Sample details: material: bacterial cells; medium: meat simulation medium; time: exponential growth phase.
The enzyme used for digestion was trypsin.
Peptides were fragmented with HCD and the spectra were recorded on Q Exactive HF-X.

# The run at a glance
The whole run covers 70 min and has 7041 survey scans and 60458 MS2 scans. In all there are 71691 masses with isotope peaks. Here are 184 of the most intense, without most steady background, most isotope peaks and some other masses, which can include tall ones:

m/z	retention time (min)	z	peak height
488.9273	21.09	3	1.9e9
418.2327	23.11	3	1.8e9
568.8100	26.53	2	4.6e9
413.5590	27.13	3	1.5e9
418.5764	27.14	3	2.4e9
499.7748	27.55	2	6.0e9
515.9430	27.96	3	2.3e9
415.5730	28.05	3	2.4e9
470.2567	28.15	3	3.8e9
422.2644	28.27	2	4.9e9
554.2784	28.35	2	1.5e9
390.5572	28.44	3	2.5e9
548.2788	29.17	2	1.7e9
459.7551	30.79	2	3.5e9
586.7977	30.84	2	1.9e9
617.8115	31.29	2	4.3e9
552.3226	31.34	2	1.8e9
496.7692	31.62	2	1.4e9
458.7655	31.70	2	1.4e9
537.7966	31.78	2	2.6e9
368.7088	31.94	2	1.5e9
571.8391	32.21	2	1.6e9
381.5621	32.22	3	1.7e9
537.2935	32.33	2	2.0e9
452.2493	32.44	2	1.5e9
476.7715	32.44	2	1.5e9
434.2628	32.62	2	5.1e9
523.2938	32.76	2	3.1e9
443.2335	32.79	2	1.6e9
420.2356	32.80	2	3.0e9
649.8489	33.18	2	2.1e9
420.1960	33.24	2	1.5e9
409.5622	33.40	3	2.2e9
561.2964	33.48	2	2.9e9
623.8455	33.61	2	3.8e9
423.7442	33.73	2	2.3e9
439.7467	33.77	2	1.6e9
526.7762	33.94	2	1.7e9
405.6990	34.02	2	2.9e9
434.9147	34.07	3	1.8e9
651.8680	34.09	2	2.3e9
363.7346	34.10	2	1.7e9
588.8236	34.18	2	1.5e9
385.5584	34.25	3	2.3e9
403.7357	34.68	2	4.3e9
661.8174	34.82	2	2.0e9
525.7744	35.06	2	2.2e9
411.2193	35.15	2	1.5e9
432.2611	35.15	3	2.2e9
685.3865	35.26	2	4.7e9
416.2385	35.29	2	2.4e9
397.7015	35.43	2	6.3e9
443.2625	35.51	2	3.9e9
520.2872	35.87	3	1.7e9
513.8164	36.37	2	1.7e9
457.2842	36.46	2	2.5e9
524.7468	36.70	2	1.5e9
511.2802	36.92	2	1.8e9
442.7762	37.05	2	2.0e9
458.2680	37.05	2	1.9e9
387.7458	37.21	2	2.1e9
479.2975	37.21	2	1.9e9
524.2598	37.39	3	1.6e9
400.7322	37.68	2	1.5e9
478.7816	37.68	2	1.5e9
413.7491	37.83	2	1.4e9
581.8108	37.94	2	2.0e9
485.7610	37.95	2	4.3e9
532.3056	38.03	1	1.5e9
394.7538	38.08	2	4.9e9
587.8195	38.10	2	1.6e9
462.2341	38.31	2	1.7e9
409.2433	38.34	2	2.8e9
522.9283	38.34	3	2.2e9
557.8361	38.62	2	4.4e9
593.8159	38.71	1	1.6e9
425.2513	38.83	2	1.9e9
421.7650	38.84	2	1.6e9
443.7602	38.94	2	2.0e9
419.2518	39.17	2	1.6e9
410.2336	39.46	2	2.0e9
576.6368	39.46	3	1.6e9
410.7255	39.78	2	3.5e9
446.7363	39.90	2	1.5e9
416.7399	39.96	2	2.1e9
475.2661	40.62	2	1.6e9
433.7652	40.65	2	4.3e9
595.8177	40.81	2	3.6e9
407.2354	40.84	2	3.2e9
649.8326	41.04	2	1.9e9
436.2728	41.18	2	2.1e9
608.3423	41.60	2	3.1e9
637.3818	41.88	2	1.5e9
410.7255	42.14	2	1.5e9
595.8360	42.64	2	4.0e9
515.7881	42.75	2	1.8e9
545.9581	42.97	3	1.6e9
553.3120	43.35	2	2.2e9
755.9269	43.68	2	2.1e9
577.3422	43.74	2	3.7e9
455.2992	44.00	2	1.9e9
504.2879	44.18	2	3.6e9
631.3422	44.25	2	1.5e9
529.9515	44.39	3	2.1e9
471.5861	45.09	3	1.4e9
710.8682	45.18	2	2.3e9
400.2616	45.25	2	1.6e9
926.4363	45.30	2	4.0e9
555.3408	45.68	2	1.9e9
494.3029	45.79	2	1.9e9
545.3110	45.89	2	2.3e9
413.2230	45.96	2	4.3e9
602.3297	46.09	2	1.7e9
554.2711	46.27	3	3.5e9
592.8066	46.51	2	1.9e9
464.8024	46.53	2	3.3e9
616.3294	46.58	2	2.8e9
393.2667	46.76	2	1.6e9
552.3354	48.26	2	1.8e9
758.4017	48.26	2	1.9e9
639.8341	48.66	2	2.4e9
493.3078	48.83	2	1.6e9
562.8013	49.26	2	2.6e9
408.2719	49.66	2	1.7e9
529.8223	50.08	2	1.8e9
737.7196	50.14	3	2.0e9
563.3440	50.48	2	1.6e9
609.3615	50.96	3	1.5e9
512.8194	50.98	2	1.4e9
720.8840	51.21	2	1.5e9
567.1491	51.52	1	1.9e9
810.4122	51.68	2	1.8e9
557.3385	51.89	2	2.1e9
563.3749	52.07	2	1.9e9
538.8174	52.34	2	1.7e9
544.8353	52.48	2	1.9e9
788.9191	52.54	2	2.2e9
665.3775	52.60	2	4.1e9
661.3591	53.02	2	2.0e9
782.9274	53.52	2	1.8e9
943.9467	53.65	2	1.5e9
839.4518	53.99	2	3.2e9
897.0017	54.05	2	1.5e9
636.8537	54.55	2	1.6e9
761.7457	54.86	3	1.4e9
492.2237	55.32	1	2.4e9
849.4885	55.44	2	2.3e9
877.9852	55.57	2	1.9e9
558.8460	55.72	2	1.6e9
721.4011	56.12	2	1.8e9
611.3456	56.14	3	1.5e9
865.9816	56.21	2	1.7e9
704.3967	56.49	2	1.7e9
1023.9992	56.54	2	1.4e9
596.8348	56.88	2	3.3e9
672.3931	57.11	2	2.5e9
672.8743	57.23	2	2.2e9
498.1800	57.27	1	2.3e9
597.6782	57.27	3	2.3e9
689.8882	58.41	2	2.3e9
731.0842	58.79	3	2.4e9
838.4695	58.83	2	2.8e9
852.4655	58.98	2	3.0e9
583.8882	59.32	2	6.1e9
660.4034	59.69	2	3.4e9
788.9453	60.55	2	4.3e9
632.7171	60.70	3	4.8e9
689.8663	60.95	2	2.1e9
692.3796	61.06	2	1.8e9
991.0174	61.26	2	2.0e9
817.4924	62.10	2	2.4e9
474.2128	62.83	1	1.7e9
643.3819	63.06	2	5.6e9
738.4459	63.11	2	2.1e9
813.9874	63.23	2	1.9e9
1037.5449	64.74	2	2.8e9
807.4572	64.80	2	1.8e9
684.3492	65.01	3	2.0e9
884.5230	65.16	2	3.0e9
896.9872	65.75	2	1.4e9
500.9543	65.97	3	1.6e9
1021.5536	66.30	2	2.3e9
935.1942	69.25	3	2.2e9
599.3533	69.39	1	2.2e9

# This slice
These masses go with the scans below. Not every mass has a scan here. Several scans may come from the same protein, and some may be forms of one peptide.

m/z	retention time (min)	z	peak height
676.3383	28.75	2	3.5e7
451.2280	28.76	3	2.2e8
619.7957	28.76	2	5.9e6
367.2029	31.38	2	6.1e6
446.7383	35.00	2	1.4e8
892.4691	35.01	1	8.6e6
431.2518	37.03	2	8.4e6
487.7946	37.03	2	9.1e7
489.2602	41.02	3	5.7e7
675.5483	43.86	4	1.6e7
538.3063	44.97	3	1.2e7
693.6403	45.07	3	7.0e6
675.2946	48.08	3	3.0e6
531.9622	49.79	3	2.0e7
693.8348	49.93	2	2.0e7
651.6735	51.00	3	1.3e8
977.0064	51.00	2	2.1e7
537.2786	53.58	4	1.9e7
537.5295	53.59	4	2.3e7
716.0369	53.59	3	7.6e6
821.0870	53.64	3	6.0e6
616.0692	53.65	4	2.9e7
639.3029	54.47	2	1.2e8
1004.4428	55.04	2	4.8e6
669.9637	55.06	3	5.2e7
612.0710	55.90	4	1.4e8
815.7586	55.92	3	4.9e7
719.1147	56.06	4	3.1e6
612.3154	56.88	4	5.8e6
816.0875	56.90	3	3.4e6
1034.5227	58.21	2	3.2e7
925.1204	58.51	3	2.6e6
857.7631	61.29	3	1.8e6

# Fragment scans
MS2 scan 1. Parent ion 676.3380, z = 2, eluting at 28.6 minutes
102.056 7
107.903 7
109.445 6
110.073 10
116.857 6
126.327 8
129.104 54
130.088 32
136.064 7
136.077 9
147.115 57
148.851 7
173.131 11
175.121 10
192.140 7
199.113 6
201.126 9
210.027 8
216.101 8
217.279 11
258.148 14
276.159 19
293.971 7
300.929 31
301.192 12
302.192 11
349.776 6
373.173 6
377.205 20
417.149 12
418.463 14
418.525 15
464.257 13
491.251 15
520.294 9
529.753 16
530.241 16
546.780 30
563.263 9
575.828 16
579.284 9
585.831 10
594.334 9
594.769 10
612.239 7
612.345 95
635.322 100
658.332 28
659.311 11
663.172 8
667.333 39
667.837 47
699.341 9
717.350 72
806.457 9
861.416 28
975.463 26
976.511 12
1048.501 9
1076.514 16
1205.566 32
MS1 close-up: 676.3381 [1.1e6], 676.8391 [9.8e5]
Hits:
1. LSYRDPENTEK: almost certain
Protein: Threonine--tRNA ligase (thrS, A0A2X0S0J4)
Identified fragments: immonium E at 102.06; y1-H2O at 129.10; y1-NH3 at 130.09; immonium Y at 136.08; y1 at 147.12; a2 at 173.13; b2 at 201.13; int(NT) at 216.10; y2-H2O at 258.15; y2 at 276.16; y3 at 377.21; y4 at 491.25; b4 at 520.29; b9-H2O++ at 529.75; b9-NH3++ at 530.24; b10-NH3++ at 594.77; b5 at 635.32; precursor-H2O++ at 667.33; precursor-H2O++ isotope at 667.84; y6-H2O at 699.34; y6 at 717.35; b7 at 861.42; b8 at 975.46; b9 at 1076.51; b10 at 1205.57

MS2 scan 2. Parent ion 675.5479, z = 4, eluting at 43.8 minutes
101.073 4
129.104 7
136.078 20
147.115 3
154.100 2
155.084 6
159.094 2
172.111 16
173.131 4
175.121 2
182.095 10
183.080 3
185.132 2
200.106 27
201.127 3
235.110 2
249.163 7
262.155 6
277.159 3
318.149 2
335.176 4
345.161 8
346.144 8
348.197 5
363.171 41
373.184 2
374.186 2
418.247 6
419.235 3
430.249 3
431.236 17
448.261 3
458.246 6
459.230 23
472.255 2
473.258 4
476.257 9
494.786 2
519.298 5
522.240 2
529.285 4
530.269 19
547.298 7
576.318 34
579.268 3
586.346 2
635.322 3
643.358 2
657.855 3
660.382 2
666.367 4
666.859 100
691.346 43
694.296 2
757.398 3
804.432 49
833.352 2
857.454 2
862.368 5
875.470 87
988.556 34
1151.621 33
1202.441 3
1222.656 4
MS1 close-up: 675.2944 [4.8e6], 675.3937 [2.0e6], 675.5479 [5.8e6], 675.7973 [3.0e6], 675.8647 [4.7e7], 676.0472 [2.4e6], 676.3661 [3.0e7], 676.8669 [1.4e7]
Hits:
1. LSYRDPENTEKYYDDDDMWDK isolated at M+1: highly likely
Protein: Threonine--tRNA ligase (thrS, A0A2X0S0J4)
Identified fragments: y1-H2O at 129.10; immonium Y at 136.08; y1 at 147.12; immonium W at 159.09; a2 at 173.13; b2 at 201.13; y4 at 579.27; b5 at 635.32; y5 at 694.30; y19+++ at 833.35; y20+++ at 862.37; y9 at 1202.44

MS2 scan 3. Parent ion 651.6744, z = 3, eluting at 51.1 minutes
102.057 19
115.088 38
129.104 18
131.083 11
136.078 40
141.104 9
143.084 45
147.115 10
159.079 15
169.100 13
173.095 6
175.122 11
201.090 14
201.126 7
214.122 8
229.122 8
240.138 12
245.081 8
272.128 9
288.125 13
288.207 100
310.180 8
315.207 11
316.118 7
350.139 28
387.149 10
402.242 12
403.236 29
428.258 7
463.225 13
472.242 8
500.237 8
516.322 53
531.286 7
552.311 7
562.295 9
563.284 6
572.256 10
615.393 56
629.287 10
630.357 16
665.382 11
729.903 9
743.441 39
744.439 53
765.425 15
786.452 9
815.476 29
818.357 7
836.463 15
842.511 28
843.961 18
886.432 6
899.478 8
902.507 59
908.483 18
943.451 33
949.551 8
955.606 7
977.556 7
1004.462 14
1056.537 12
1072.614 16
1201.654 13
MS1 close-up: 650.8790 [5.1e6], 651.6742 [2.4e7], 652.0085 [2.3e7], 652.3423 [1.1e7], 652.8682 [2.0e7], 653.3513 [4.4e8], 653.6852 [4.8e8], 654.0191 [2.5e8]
Hits:
1. GYDHVYTPALANVELYK: highly likely
Protein: Threonine--tRNA ligase (thrS, A0A2X0S0J4)
Identified fragments: immonium E at 102.06; y1-H2O at 129.10; immonium Y at 136.08; y1 at 147.12; y2 at 310.18; y4 at 552.31; b5 at 572.26; y6 at 765.43; b7-H2O at 818.36; y7 at 836.46; y8 at 949.55; b9 at 1004.46; y11-NH3 at 1201.65

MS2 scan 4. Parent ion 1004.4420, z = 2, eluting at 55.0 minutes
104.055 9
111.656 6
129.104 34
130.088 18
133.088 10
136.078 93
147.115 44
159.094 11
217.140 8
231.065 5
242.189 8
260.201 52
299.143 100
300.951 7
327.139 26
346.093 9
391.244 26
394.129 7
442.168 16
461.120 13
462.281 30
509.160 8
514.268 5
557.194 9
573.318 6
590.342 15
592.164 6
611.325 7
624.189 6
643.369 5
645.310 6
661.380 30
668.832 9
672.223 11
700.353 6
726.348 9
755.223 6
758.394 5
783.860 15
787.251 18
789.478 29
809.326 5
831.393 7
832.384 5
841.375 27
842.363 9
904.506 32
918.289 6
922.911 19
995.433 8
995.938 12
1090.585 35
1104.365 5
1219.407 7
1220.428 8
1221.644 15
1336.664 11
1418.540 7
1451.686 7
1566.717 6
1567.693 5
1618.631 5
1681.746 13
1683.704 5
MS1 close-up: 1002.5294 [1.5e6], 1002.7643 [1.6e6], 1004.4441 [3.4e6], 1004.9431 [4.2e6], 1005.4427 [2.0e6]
Hits:
1. YYDDDDMWDKAQAMLK: almost certain
Protein: Threonine--tRNA ligase (thrS, A0A2X0S0J4)
Identified fragments: immonium M at 104.06; y1-H2O at 129.10; y1-NH3 at 130.09; immonium Y at 136.08; y1 at 147.12; immonium W at 159.09; int(DD) at 231.07; y2-H2O at 242.19; y2 at 260.20; a2 at 299.14; b2 at 327.14; int(DDD) at 346.09; y3 at 391.24; int(YDD) at 394.13; b3 at 442.17; int(DDDD) at 461.12; y4 at 462.28; int(YDDD) at 509.16; b4 at 557.19; y5-NH3 at 573.32; y5 at 590.34; y10++ at 611.33; y6 at 661.38; y11++ at 668.83; b5 at 672.22; y12++ at 726.35; y13++ at 783.86; b6 at 787.25; y7 at 789.48; b13++ at 809.33; y14++ at 841.38; y8 at 904.51; b7 at 918.29; y15++ at 922.91; precursor-H2O++ at 995.43; precursor-H2O++ isotope at 995.94; y9 at 1090.59; b9 at 1219.41; y11 at 1336.66; b11 at 1418.54; y12 at 1451.69; y13 at 1566.72; y14 at 1681.75

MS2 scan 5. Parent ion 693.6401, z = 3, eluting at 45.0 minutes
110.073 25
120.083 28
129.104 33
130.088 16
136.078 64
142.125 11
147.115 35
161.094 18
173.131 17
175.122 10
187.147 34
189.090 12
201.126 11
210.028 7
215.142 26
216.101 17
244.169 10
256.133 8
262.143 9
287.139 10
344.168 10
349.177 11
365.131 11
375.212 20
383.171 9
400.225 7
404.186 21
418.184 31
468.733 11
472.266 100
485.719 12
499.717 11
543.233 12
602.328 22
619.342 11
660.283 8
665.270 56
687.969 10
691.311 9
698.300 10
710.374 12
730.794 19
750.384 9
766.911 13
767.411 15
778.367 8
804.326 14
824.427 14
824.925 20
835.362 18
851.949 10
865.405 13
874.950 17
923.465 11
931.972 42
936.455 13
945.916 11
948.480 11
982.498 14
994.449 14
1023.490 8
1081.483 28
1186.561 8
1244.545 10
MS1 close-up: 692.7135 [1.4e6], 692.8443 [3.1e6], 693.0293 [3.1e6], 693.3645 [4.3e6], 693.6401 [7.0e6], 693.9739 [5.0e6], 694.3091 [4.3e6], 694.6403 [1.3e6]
Hits:
1. TSGHWEHYSEDMFPPMK: almost certain
Protein: Threonine--tRNA ligase (thrS, A0A2X0S0J4)
Identified fragments: immonium H at 110.07; immonium F at 120.08; y1-H2O at 129.10; y1-NH3 at 130.09; immonium Y at 136.08; y1 at 147.12; a2 at 161.09; b2 at 189.09; y3 at 375.21; b4 at 383.17; b7++ at 418.18; y4 at 472.27; b8++ at 499.72; b9++ at 543.23; y5 at 619.34; b11++ at 665.27; precursor-NH3+++ at 687.97; y11++ at 691.31; b6 at 698.30; b12++ at 730.79; y6 at 750.38; b13++ at 804.33; b7 at 835.36; y7 at 865.41; y15++ at 945.92; y8 at 994.45; y9 at 1081.48; y10 at 1244.55

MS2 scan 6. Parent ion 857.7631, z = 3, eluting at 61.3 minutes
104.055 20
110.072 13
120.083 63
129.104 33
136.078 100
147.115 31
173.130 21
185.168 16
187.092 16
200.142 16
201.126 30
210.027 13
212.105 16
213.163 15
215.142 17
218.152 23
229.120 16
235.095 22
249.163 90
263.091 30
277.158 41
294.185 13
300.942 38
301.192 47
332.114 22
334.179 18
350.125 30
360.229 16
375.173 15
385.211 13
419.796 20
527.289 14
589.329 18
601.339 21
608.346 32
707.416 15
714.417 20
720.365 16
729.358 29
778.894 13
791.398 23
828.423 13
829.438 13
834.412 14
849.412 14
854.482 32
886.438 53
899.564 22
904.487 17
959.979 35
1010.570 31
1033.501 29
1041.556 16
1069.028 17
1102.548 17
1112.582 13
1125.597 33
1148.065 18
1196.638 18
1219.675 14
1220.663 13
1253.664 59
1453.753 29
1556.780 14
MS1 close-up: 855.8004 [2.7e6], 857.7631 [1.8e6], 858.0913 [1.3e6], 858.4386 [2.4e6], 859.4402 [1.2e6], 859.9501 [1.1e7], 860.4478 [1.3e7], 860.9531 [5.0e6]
Hits:
1. IYGTAFFSQTDLDAHLAMLEEAK: almost certain
Protein: Threonine--tRNA ligase (thrS, A0A2X0S0J4)
Identified fragments: immonium M at 104.06; immonium H at 110.07; immonium F at 120.08; y1-H2O at 129.10; immonium Y at 136.08; y1 at 147.12; y2-H2O at 200.14; y2-NH3 at 201.13; y2 at 218.15; int(DL) at 229.12; a2 at 249.16; b2 at 277.16; b3 at 334.18; y5 at 589.33; y6 at 720.37; y14++ at 778.89; y7 at 791.40; y15-NH3++ at 834.41; y16++ at 886.44; y8 at 904.49; y17++ at 959.98; y18++ at 1033.50; y9 at 1041.56; y19++ at 1069.03; y10 at 1112.58; y21++ at 1148.07; y14 at 1556.78

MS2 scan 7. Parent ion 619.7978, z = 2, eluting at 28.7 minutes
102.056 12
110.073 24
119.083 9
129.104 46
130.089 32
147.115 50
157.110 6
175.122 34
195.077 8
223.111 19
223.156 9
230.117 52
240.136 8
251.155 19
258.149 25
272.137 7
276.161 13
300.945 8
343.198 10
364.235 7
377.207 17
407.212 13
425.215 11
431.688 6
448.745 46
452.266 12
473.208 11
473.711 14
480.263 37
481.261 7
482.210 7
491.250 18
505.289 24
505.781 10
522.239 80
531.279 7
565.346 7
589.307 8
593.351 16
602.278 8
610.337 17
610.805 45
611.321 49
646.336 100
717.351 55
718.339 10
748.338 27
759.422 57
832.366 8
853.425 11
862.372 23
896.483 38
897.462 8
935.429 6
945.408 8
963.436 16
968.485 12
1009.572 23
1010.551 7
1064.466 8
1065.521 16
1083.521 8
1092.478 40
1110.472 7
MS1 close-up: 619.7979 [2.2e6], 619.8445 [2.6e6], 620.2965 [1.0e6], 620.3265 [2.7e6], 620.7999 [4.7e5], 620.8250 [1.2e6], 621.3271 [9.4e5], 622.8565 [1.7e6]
Against scan 1, this peptide measures about 113.08 Da lighter. The two peak together, so the shorter may have broken off the longer in the ion source. Shared peaks include scan 1's y1, y2, y3, y4 and y6. Shifted by that mass: that scan's b4 to 407.21 (b3 here), b5 to 522.24 (b4 here), b7 to 748.34 (b6 here), b8 to 862.37 (b7 here), b9 to 963.44 (b8 here).
Hits:
1. SYRDPENTEK: almost certain
Protein: Threonine--tRNA ligase (thrS, A0A2X0S0J4)
Identified fragments: immonium E at 102.06; y1-H2O at 129.10; y1-NH3 at 130.09; y1 at 147.12; a2 at 223.11; y2-H2O at 258.15; y2 at 276.16; y3 at 377.21; b3 at 407.21; b7++ at 431.69; b8-H2O++ at 473.21; b8-NH3++ at 473.71; b8++ at 482.21; y4 at 491.25; b4 at 522.24; y5-H2O at 602.28; y6 at 717.35; b6 at 748.34; y7 at 832.37; b7 at 862.37; a8 at 935.43; b8-H2O at 945.41; b8 at 963.44; b9 at 1092.48

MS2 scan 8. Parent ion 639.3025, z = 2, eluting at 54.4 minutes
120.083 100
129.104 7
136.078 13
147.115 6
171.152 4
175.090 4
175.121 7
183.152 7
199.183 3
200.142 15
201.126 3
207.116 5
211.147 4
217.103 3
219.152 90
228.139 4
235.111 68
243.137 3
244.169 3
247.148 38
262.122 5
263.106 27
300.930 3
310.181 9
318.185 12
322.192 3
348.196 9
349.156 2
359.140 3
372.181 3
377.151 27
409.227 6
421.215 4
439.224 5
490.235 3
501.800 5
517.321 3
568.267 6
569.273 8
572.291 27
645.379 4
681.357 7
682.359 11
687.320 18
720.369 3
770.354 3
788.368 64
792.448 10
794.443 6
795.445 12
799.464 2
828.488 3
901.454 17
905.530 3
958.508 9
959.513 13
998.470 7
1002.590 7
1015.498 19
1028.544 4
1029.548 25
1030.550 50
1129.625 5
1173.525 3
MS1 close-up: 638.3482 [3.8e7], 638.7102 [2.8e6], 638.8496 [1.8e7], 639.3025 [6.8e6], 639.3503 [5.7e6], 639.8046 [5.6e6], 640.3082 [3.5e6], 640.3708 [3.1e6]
Hits:
1. DFNITDYSFR: almost certain
Protein: Threonine--tRNA ligase (thrS, A0A2X0S0J4)
Identified fragments: immonium F at 120.08; immonium Y at 136.08; y1 at 175.12; int(NI-CO) at 200.14; int(NI) at 228.14; a2 at 235.11; int(FN) at 262.12; b2 at 263.11; y2 at 322.19; a3 at 349.16; b3-H2O at 359.14; b3 at 377.15; y3 at 409.23; b4 at 490.24; y4 at 572.29; y5 at 687.32; y6-H2O at 770.35; y6 at 788.37; y7 at 901.45; y8-NH3 at 998.47; y8 at 1015.50
Apparently also in the isolation window: FVAYLIEEYK [z=2] - y1 at 147.12; b2 at 247.15; y2 at 310.18; b3 at 318.19; y3 at 439.22; y4 at 568.27; y5 at 681.36; y6 at 794.44; y8 at 1028.54

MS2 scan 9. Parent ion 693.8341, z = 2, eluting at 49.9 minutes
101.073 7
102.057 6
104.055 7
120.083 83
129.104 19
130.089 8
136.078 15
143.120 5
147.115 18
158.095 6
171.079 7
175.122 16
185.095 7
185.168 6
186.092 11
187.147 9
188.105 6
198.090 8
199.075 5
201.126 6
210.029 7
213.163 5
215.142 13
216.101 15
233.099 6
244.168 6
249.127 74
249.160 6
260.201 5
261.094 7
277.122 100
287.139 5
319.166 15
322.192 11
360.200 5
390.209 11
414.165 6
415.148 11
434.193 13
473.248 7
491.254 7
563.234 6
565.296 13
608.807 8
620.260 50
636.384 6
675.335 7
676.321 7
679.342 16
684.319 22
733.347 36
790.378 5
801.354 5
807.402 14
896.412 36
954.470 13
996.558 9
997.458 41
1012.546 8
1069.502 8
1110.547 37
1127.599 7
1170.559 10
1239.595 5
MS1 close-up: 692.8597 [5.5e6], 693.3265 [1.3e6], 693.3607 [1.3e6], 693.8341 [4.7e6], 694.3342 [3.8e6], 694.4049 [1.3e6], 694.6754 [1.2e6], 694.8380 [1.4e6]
Hits:
1. FELTYIGEDGDK: almost certain
Protein: Threonine--tRNA ligase (thrS, A0A2X0S0J4)
Identified fragments: immonium E at 102.06; immonium F at 120.08; y1-H2O at 129.10; y1-NH3 at 130.09; immonium Y at 136.08; y1 at 147.12; int(LT-CO) at 187.15; int(LT) at 215.14; a2 at 249.13; b2 at 277.12; y3 at 319.17; b3 at 390.21; y4 at 434.19; b4-H2O at 473.25; b4 at 491.25; y5 at 563.23; y6 at 620.26; y7 at 733.35; y8 at 896.41; y9 at 997.46; y10 at 1110.55; y11 at 1239.60

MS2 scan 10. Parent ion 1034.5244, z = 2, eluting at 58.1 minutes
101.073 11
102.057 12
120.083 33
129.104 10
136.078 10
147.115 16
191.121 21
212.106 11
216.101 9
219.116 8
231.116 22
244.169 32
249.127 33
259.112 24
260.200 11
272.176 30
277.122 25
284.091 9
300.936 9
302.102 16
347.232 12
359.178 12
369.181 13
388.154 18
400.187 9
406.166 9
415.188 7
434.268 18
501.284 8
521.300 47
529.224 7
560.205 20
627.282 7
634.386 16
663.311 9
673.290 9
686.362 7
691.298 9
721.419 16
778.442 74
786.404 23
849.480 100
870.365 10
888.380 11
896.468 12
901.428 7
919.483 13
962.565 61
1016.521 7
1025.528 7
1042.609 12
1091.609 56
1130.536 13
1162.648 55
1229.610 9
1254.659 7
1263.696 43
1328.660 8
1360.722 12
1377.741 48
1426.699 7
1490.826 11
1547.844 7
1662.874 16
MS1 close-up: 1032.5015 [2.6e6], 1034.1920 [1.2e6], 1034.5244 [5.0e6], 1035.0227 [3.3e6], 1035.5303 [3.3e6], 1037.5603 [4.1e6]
Hits:
1. EFEN[Deamidated]GLNTAEIAGSISSSLK: almost certain
Protein: Threonine--tRNA ligase (thrS, A0A2X0S0J4)
Identified fragments: a1 at 102.06; immonium F at 120.08; y1-H2O at 129.10; y1 at 147.12; int(NT) at 216.10; a2 at 249.13; b2-H2O at 259.11; y2 at 260.20; b2 at 277.12; int(EN[Deamidated]G-H2O) at 284.09; int(EN[Deamidated]G) at 302.10; y3 at 347.23; b3-H2O at 388.15; int(N[Deamidated]GLN) at 400.19; b3 at 406.17; int(EN[Deamidated]GL) at 415.19; y4 at 434.27; y5 at 521.30; b5-H2O at 560.21; y6 at 634.39; a6 at 663.31; b6-H2O at 673.29; b6 at 691.30; y7 at 721.42; y8 at 778.44; y9 at 849.48; b8-H2O at 888.38; y18++ at 896.47; y10 at 962.57; y11 at 1091.61; y12 at 1162.65; y13 at 1263.70; y14-NH3 at 1360.72; y14 at 1377.74; y15 at 1490.83; y16 at 1547.84; y17 at 1662.87

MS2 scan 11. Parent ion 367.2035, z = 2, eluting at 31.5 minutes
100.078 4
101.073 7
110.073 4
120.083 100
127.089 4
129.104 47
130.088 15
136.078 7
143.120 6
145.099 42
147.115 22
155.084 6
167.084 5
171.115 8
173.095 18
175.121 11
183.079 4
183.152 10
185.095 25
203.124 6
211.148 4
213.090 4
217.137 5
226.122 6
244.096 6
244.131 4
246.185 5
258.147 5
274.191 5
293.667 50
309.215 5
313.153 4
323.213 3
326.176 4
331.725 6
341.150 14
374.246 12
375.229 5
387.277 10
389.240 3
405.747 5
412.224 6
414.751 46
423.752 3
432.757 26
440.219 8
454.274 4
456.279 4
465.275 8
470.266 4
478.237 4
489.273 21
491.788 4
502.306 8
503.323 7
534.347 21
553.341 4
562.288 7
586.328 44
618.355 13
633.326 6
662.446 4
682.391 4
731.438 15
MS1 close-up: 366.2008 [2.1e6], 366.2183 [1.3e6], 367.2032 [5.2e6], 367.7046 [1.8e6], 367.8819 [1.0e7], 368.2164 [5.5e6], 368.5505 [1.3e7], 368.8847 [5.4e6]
Hits:
1. FPDGAVK: almost certain
Protein: Threonine--tRNA ligase (thrS, A0A2X0S0J4)
Identified fragments: immonium F at 120.08; y1-H2O at 129.10; y1-NH3 at 130.09; y1 at 147.12; a2 at 217.14; int(DGA) at 244.10; y2 at 246.19; y6++ at 293.67; int(PDGA) at 341.15; y4 at 374.25; int(PDGAV) at 440.22; y5 at 489.27; y6 at 586.33
Apparently also in the isolation window: TATPLDKVEK [z=3] - b2 at 173.10; y3 at 375.23; y4 at 503.32; y5 at 618.36; y6 at 731.44

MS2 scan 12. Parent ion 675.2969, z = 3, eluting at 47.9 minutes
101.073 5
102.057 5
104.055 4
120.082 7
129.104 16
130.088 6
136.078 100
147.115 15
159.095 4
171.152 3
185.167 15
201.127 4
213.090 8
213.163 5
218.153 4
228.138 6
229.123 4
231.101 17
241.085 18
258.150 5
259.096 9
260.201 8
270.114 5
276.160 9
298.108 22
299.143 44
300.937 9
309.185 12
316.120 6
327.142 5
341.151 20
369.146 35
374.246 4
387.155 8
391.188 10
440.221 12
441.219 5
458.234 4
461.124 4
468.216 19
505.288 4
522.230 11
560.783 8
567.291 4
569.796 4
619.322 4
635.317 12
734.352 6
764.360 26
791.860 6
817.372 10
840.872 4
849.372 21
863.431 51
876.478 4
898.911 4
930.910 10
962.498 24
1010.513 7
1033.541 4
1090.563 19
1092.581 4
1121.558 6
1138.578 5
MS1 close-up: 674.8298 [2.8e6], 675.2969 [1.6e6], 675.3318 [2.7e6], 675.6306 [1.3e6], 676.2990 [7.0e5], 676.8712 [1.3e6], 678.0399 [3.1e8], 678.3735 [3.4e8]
Against scan 4, this peptide measures about 16.00 Da heavier. The peaks in common include that scan's b2, y1 and y2. Moved by the same mass, divided by the ion's charge: scan 4's y10++ to 619.32, y12++ to 734.35, y13++ to 791.86, y14++ to 849.37, y15++ to 930.91.
Hits:
1. YYDDDDM[Oxidation]WDKAQAMLK: more likely than not
2. YYDDDDMWDKAQAM[Oxidation]LK: less likely
The doubt is over which residue is modified.
Protein: Threonine--tRNA ligase (thrS, A0A2X0S0J4)
Identified fragments (best match): immonium Q at 101.07; immonium M at 104.06; y1-H2O at 129.10; y1-NH3 at 130.09; immonium Y at 136.08; y1 at 147.12; immonium W at 159.10; y2 at 260.20; a2 at 299.14; b2 at 327.14; int(DDDD) at 461.12; y10++ at 619.32; y12++ at 734.35; y13++ at 791.86; y14-CH4SO++ at 817.37; y14++ at 849.37; y15-CH4SO++ at 898.91; y15++ at 930.91
Apparently also in the isolation window: EEGAVVELMDEK [z=2] - b2 at 259.10; y2 at 276.16; b3 at 316.12; b4 at 387.16; y3 at 391.19; y4 at 522.23; y5 at 635.32; y6 at 764.36; y7 at 863.43; y8 at 962.50; y9 at 1033.54; y10 at 1090.56

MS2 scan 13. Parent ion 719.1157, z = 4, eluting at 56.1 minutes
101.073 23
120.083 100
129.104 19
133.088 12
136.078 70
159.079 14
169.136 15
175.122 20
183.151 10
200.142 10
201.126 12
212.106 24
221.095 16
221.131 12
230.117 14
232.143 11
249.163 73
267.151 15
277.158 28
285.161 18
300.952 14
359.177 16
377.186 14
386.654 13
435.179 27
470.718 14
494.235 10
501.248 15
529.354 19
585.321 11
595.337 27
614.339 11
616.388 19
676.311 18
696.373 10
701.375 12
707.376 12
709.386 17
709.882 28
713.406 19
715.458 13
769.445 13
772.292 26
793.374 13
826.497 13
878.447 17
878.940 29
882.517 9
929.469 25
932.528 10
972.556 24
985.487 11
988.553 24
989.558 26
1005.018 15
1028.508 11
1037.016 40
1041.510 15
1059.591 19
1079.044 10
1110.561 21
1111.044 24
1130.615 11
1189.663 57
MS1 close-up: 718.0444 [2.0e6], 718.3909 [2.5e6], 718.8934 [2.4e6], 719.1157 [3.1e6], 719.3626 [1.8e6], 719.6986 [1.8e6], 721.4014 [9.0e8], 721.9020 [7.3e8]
Hits:
1. IYGTAFFSQTDLDAHLAM[Oxidation]LEEAKER isolated at M+1: about even
Protein: Threonine--tRNA ligase (thrS, A0A2X0S0J4), if the peptide is right
Identified fragments: immonium Q at 101.07; immonium F at 120.08; immonium Y at 136.08; y1 at 175.12; int(GTA-H2O) at 212.11; int(GTA) at 230.12; a2 at 249.16; b2 at 277.16; int(GTAF) at 377.19; y5-H2O at 614.34; y12++ at 707.38; y15++ at 878.94; y16++ at 929.47; y18-CH4SO++ at 1005.02; y18-NH3++ at 1028.51; y18++ at 1037.02; y19++ at 1110.56

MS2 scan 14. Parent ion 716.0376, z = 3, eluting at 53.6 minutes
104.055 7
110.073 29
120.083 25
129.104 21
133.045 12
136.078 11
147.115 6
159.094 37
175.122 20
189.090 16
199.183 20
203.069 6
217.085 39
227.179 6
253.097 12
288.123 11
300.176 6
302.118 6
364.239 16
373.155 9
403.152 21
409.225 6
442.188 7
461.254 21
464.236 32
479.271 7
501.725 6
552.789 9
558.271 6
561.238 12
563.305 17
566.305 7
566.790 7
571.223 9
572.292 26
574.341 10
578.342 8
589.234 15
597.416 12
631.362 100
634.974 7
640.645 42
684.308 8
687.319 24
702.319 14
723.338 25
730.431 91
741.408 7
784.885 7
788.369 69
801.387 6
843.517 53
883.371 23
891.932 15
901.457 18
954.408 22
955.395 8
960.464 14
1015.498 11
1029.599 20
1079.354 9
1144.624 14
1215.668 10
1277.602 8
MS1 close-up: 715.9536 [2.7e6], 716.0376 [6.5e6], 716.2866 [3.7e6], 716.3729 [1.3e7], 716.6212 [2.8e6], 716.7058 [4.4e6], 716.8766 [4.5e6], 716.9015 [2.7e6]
Relative to scan 8, this peptide measures about 868.50 Da heavier. The peaks in common include scan 8's y1, y3, y4, y5, y6, y7 and y8.
Hits:
1. LLHDVYKDFNITDYSFR: almost certain
Protein: Threonine--tRNA ligase (thrS, A0A2X0S0J4)
Identified fragments: immonium H at 110.07; immonium F at 120.08; immonium Y at 136.08; y1 at 175.12; a2 at 199.18; b2 at 227.18; b3 at 364.24; y3 at 409.23; b4-H2O at 461.25; b4 at 479.27; b9++ at 566.31; y4 at 572.29; b5 at 578.34; y15+++ at 640.65; y5 at 687.32; b6 at 741.41; y12++ at 784.89; y6 at 788.37; y14++ at 891.93; y7 at 901.46; y15++ at 960.46; y8 at 1015.50; y10 at 1277.60
Apparently also in the isolation window: SEADWLVGINATR [z=2] - b2 at 217.09; b3 at 288.12; b4 at 403.15; y5 at 574.34; b5 at 589.23; y6 at 631.36; b6 at 702.32; y7 at 730.43; b7 at 801.39; y8 at 843.52; y9 at 1029.60; y10 at 1144.62; y11 at 1215.67

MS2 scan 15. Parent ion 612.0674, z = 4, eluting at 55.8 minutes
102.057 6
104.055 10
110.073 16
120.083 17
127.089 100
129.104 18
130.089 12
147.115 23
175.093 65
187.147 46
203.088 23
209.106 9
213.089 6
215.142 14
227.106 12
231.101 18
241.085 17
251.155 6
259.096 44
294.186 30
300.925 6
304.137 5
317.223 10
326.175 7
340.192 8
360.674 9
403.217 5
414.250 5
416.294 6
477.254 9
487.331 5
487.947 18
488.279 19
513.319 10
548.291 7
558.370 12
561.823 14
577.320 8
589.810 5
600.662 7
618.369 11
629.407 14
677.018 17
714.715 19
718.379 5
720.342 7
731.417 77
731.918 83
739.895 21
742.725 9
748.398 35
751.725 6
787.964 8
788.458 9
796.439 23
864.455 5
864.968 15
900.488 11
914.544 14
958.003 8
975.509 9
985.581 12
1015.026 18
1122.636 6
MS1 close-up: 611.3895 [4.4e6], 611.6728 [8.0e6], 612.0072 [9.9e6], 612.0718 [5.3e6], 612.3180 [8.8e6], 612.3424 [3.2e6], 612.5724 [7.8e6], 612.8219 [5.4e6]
Hits:
1. AMTLNDAHIFVRPDQIAEEFK: highly likely
Protein: Threonine--tRNA ligase (thrS, A0A2X0S0J4)
Identified fragments: immonium E at 102.06; immonium M at 104.06; immonium H at 110.07; immonium F at 120.08; y1-H2O at 129.10; y1-NH3 at 130.09; y1 at 147.12; a2 at 175.09; b2 at 203.09; y2 at 294.19; b3 at 304.14; y15+++ at 600.66; y17+++ at 677.02; y18+++ at 714.72; y12++ at 739.90; y19+++ at 748.40; y13++ at 796.44; y7 at 864.46; y14++ at 864.97; y15++ at 900.49; y16++ at 958.00; y17++ at 1015.03

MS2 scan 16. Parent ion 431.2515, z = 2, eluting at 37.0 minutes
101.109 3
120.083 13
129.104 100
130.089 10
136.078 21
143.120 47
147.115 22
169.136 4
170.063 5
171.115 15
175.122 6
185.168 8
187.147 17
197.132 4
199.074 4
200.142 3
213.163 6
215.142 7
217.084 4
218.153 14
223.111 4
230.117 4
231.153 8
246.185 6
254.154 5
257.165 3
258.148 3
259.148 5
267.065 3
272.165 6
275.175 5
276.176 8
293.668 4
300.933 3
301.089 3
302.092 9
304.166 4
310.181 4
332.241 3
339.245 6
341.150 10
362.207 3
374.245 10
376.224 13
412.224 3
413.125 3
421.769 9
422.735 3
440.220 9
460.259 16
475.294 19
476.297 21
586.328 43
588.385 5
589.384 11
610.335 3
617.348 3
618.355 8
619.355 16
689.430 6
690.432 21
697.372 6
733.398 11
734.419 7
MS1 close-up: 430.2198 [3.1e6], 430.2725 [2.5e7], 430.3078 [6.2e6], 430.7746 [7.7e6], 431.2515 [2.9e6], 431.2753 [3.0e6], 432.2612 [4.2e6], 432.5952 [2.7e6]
Compared with scan 11, this peptide measures about 128.10 Da heavier. Recurring here: that scan's y1, y2, y4, y6 and y6++.
Hits:
1. KFPDGAVK: highly likely
Protein: Threonine--tRNA ligase (thrS, A0A2X0S0J4)
Identified fragments: a1 at 101.11; immonium F at 120.08; y1-H2O at 129.10; y1-NH3 at 130.09; y1 at 147.12; y2 at 246.19; b2-NH3 at 259.15; b2 at 276.18; y6++ at 293.67; int(PDGA) at 341.15; y4 at 374.25; precursor-NH3++ at 422.74; int(PDGAV) at 440.22; y6 at 586.33; b7-H2O at 697.37; y7 at 733.40

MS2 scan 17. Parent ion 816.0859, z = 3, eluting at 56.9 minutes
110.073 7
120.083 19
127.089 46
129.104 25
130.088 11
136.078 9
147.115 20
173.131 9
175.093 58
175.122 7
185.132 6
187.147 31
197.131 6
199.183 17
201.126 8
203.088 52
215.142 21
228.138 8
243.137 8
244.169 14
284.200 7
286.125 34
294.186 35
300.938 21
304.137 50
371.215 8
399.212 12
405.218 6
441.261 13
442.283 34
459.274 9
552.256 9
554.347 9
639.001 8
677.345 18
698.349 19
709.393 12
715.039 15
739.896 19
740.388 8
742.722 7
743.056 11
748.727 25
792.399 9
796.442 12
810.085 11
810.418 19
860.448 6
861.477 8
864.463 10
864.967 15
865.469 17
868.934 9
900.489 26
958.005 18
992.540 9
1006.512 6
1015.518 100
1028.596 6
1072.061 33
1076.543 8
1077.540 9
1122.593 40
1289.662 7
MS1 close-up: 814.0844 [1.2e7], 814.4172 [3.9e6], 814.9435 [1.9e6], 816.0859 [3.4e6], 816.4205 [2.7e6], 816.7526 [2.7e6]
Relative to scan 15, the neutral mass is about 1.00 Da heavier. The peaks in common include that scan's y1, y2, y7, y12++, y13++, y14++, y15++ and y16++. Shifted by that mass, divided by the ion's charge: scan 15's y17++ to 1015.52, y18+++ to 715.04, y19+++ to 748.73.
Hits:
1. AMTLN[Deamidated]DAHIFVRPDQIAEEFK: almost certain
Protein: Threonine--tRNA ligase (thrS, A0A2X0S0J4)
Identified fragments: immonium H at 110.07; immonium F at 120.08; y1-H2O at 129.10; y1-NH3 at 130.09; y1 at 147.12; a2 at 175.09; int(IA) at 185.13; int(TL-CO) at 187.15; int(TL-H2O) at 197.13; b2 at 203.09; int(TL) at 215.14; b3-H2O at 286.13; y2 at 294.19; b3 at 304.14; b4-H2O at 399.21; y3-H2O at 405.22; b12-NH3++ at 677.35; y18+++ at 715.04; y12++ at 739.90; y19+++ at 748.73; y13++ at 796.44; precursor-H2O+++ at 810.09; precursor-NH3+++ at 810.42; y7 at 864.46; y14++ at 864.97; y14++ isotope at 865.47; y15++ at 900.49; y16++ at 958.01; y17-H2O++ at 1006.51; y17++ at 1015.52; y18++ at 1072.06; y9 at 1076.54; y9 isotope at 1077.54; y19++ at 1122.59

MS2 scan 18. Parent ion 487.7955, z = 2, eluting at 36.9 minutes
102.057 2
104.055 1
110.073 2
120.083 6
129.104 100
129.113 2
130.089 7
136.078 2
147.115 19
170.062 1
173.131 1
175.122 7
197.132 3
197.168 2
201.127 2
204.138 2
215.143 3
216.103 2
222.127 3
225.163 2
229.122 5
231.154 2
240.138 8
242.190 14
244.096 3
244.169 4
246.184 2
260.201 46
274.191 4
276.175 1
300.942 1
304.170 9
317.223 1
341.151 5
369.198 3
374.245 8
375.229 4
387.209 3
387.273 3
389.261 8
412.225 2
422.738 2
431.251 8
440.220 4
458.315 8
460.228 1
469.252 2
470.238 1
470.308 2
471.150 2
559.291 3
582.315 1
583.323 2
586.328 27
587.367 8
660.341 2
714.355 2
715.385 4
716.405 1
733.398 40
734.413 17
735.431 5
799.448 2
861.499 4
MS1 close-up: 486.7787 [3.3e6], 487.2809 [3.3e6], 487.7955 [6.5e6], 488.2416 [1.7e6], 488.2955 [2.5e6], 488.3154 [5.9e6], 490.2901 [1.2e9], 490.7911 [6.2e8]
Compared with scan 16, the neutral mass is about 113.09 Da heavier. The two peak together, so the shorter may have broken off the longer in the ion source. Recurring here: scan 16's y1, y2, y4, y6 and y7. Moved by the same mass: scan 16's b2 to 389.26 (b3 here).
Hits:
1. IKFPDGAVK: almost certain
Protein: Threonine--tRNA ligase (thrS, A0A2X0S0J4)
Identified fragments: immonium F at 120.08; y1-H2O at 129.10; y1-NH3 at 130.09; y1 at 147.12; b2-NH3 at 225.16; b2 at 242.19; int(DGA) at 244.10; y2 at 246.18; y3 at 317.22; int(PDGA) at 341.15; y4 at 374.25; b3 at 389.26; y8-NH3++ at 422.74; y8++ at 431.25; int(PDGAV) at 440.22; y6 at 586.33; y7-H2O at 715.39; y7 at 733.40; y8 at 861.50

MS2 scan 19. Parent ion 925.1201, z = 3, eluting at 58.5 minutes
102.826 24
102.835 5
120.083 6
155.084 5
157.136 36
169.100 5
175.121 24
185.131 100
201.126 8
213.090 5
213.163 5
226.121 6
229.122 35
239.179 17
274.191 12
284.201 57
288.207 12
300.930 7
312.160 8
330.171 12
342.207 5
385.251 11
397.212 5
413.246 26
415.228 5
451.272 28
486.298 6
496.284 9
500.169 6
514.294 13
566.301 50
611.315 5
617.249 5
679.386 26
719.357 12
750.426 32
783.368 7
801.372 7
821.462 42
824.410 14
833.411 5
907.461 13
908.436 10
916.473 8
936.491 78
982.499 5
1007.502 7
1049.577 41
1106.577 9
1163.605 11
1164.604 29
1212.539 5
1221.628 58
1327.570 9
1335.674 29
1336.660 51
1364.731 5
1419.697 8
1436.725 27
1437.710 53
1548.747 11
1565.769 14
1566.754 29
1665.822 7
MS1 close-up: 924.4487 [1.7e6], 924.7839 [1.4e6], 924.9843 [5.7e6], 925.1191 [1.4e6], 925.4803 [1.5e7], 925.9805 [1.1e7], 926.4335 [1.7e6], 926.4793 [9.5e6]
Hits:
1. RLYPDASFGVGPAIDGGFYYDFDTK isolated at M+2: about even
Protein: Threonine--tRNA ligase (thrS, A0A2X0S0J4), if the peptide is right
Identified fragments: immonium F at 120.08; b9 at 1007.50; b10 at 1106.58; b11 at 1163.61; b11 isotope at 1164.60; y10 at 1212.54; y11 at 1327.57

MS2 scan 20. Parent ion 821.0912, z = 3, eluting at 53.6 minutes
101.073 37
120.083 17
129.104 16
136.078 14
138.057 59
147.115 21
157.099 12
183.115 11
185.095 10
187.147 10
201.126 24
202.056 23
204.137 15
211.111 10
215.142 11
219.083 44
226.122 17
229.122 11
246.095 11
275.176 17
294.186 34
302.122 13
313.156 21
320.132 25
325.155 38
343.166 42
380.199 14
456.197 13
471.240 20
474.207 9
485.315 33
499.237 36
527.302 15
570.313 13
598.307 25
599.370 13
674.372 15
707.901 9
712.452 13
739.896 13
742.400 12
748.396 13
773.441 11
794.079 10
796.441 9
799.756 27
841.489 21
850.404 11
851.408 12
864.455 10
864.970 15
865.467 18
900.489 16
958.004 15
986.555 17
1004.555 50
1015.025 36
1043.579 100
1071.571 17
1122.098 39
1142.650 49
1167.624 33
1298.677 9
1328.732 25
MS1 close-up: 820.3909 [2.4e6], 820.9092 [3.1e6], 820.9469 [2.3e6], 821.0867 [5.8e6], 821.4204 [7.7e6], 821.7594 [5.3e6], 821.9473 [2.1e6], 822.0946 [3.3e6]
Relative to scan 15, the neutral mass is about 16.01 Da heavier. Recurring here: scan 15's y7, y12++, y13++, y14++, y15++, y16++, y17++ and y19+++.
Hits:
1. AM[Oxidation]TLNDAHIFVRPDQIAEEFK: almost certain
Protein: Threonine--tRNA ligase (thrS, A0A2X0S0J4)
Identified fragments: immonium Q at 101.07; immonium F at 120.08; y1-H2O at 129.10; y1 at 147.12; b2 at 219.08; y2 at 294.19; b3-H2O at 302.12; b3 at 320.13; int(LND) at 343.17; y12++ at 739.90; y19+++ at 748.40; y13++ at 796.44; precursor-CH4SO+++ at 799.76; y7 at 864.46; y14++ at 864.97; y14++ isotope at 865.47; y15++ at 900.49; y16++ at 958.00; y17++ at 1015.03; y18++ at 1071.57; y19++ at 1122.10
Apparently also in the isolation window: SPQWVGGGVVFGPTPR [z=2] - b2 at 185.10; b3 at 313.16; b4 at 499.24; y5 at 527.30; b5 at 598.31; y6 at 674.37; y7 at 773.44; y10 at 986.56; y11 at 1043.58; y12 at 1142.65; y13 at 1328.73

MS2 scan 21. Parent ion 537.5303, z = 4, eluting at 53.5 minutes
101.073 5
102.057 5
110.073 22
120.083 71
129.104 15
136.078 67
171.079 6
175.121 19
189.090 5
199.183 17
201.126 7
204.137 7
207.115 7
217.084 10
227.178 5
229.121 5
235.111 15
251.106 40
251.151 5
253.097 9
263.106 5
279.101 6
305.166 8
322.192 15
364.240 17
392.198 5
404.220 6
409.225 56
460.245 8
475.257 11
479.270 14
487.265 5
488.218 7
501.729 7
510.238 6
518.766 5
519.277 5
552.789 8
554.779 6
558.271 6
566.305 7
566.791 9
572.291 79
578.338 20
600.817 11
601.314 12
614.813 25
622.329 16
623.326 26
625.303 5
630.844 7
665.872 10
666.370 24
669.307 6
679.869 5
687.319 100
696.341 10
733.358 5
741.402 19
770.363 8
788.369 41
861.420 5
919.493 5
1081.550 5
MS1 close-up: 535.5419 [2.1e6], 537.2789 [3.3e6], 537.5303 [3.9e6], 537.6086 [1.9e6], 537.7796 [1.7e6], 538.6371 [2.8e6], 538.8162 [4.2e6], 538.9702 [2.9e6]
Hits:
1. LLHDVYKDFNITDYSFR isolated at M+1: almost certain
Protein: Threonine--tRNA ligase (thrS, A0A2X0S0J4)
Identified fragments: immonium H at 110.07; immonium F at 120.08; immonium Y at 136.08; y1 at 175.12; int(TD-CO) at 189.09; a2 at 199.18; int(SF-CO) at 207.12; int(TD) at 217.08; b2 at 227.18; int(SF) at 235.11; int(YS) at 251.11; int(HD) at 253.10; int(DF) at 263.11; int(DY) at 279.10; y2-NH3 at 305.17; y2 at 322.19; b3 at 364.24; y3-NH3 at 392.20; y3 at 409.23; b4 at 479.27; b12+++ at 487.27; b9++ at 566.31; y4 at 572.29; b5 at 578.34; b10-NH3++ at 614.81; b10++ at 623.33; y5-H2O at 669.31; b11++ at 679.87; y5 at 687.32; b6 at 741.40; y6-H2O at 770.36; y6 at 788.37

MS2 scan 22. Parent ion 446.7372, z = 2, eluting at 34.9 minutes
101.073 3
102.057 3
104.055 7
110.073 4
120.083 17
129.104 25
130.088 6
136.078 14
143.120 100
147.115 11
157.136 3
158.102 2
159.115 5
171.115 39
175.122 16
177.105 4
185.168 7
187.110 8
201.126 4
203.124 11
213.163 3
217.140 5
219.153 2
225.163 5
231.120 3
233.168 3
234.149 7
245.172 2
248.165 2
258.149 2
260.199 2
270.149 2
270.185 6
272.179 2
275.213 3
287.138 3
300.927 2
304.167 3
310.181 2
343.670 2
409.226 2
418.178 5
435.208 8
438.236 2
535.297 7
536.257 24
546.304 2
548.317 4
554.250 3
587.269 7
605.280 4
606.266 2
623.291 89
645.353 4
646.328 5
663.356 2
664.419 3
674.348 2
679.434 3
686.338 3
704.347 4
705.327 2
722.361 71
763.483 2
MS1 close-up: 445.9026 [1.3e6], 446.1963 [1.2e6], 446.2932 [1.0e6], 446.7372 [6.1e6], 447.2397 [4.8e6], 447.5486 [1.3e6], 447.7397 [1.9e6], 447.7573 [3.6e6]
Hits:
1. GIVSTMER: almost certain
Protein: Threonine--tRNA ligase (thrS, A0A2X0S0J4)
Identified fragments: immonium E at 102.06; immonium M at 104.06; a2 at 143.12; int(VS-CO) at 159.12; b2 at 171.12; y1 at 175.12; int(IV-CO) at 185.17; int(VS) at 187.11; int(IV) at 213.16; b3 at 270.19; y2-NH3 at 287.14; y2 at 304.17; y7-H2O++ at 409.23; y3-NH3 at 418.18; y3 at 435.21; y4 at 536.26; y5-H2O at 605.28; y5-NH3 at 606.27; y5 at 623.29; y6-H2O at 704.35; y6-NH3 at 705.33; y6 at 722.36

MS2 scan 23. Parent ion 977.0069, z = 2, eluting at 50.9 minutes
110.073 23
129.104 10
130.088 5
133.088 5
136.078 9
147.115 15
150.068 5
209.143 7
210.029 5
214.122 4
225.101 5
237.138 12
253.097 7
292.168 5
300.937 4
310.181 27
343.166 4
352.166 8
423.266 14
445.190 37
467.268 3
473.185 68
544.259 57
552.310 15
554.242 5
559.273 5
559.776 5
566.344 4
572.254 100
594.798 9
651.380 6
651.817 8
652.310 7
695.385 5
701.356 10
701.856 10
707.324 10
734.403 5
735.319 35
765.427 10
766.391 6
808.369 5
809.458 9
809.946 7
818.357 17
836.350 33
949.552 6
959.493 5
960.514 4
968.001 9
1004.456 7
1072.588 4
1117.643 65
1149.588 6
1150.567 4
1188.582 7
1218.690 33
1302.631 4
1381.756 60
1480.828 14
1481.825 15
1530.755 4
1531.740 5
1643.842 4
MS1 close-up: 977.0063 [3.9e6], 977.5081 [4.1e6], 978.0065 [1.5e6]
Same neutral mass as scan 3, at another charge and at about the same time. The peaks in common include scan 3's b5, b9, y1, y2, y4, y6 and y8.
Hits:
1. GYDHVYTPALANVELYK: almost certain
Protein: Threonine--tRNA ligase (thrS, A0A2X0S0J4)
Identified fragments: immonium H at 110.07; y1-H2O at 129.10; y1-NH3 at 130.09; immonium Y at 136.08; y1 at 147.12; int(HV-CO) at 209.14; int(NV) at 214.12; int(DH-CO) at 225.10; int(HV) at 237.14; int(DH) at 253.10; y2-H2O at 292.17; y2 at 310.18; int(NVE) at 343.17; int(DHV) at 352.17; y3 at 423.27; a4 at 445.19; int(PALAN) at 467.27; b4 at 473.19; a5 at 544.26; y4 at 552.31; b5-H2O at 554.24; b10++ at 559.27; b10++ isotope at 559.78; b5 at 572.25; b11++ at 594.80; y5 at 651.38; b12++ at 651.82; b13++ at 701.36; b13++ isotope at 701.86; a6 at 707.32; b6 at 735.32; y6 at 765.43; b7-H2O at 818.36; y8 at 949.55; precursor-H2O++ at 968.00; b9 at 1004.46; y10 at 1117.64; b11 at 1188.58; y11 at 1218.69; b12 at 1302.63; y12 at 1381.76; y13 at 1480.83; y13 isotope at 1481.83; b14 at 1530.76; b15 at 1643.84

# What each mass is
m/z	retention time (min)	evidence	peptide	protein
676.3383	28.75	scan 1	LSYRDPENTEK	thrS
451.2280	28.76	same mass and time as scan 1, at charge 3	LSYRDPENTEK	thrS
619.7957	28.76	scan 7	SYRDPENTEK	thrS
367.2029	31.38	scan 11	FPDGAVK	thrS
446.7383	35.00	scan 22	GIVSTMER	thrS
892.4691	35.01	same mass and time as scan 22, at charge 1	GIVSTMER	thrS
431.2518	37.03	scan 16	KFPDGAVK	thrS
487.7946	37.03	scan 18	IKFPDGAVK	thrS
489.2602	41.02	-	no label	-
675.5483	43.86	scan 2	LSYRDPENTEKYYDDDDMWDK isolated at M+1	thrS
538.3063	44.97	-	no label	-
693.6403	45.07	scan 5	TSGHWEHYSEDMFPPMK	thrS
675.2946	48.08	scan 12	YYDDDDM[Oxidation]WDKAQAMLK (site uncertain)	thrS
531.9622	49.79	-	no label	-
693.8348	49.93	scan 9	FELTYIGEDGDK	thrS
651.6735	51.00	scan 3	GYDHVYTPALANVELYK	thrS
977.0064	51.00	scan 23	GYDHVYTPALANVELYK	thrS
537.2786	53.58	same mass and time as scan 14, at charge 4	LLHDVYKDFNITDYSFR	thrS
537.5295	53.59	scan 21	LLHDVYKDFNITDYSFR isolated at M+1	thrS
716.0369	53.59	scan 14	LLHDVYKDFNITDYSFR	thrS
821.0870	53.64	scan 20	AM[Oxidation]TLNDAHIFVRPDQIAEEFK	thrS
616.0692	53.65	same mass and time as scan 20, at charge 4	AM[Oxidation]TLNDAHIFVRPDQIAEEFK	thrS
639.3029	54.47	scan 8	DFNITDYSFR	thrS
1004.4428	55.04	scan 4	YYDDDDMWDKAQAMLK	thrS
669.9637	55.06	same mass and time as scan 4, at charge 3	YYDDDDMWDKAQAMLK	thrS
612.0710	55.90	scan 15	AMTLNDAHIFVRPDQIAEEFK	thrS
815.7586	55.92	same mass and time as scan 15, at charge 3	AMTLNDAHIFVRPDQIAEEFK	thrS
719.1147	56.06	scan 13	IYGTAFFSQTDLDAHLAM[Oxidation]LEEAKER isolated at M+1 (uncertain)	thrS, if the peptide is right
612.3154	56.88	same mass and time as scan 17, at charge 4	AMTLN[Deamidated]DAHIFVRPDQIAEEFK	thrS
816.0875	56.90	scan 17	AMTLN[Deamidated]DAHIFVRPDQIAEEFK	thrS
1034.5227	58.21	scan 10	EFEN[Deamidated]GLNTAEIAGSISSSLK	thrS
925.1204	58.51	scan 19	RLYPDASFGVGPAIDGGFYYDFDTK isolated at M+2 (uncertain)	thrS, if the peptide is right
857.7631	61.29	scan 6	IYGTAFFSQTDLDAHLAMLEEAK	thrS

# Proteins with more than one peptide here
- Scans 1, 2, 3, 4, 5, 6, 7, 8, 9, 10, 11, 12, 14, 15, 16, 17, 18, 20, 21, 22 and 23: 16 peptides of Threonine--tRNA ligase (thrS, A0A2X0S0J4). These scans cover residues 3-31, 214-236, 286-319, 377-397, 402-445, 496-507 and 516-523 of its 640 residues. Scans 13 and 19 may belong here too.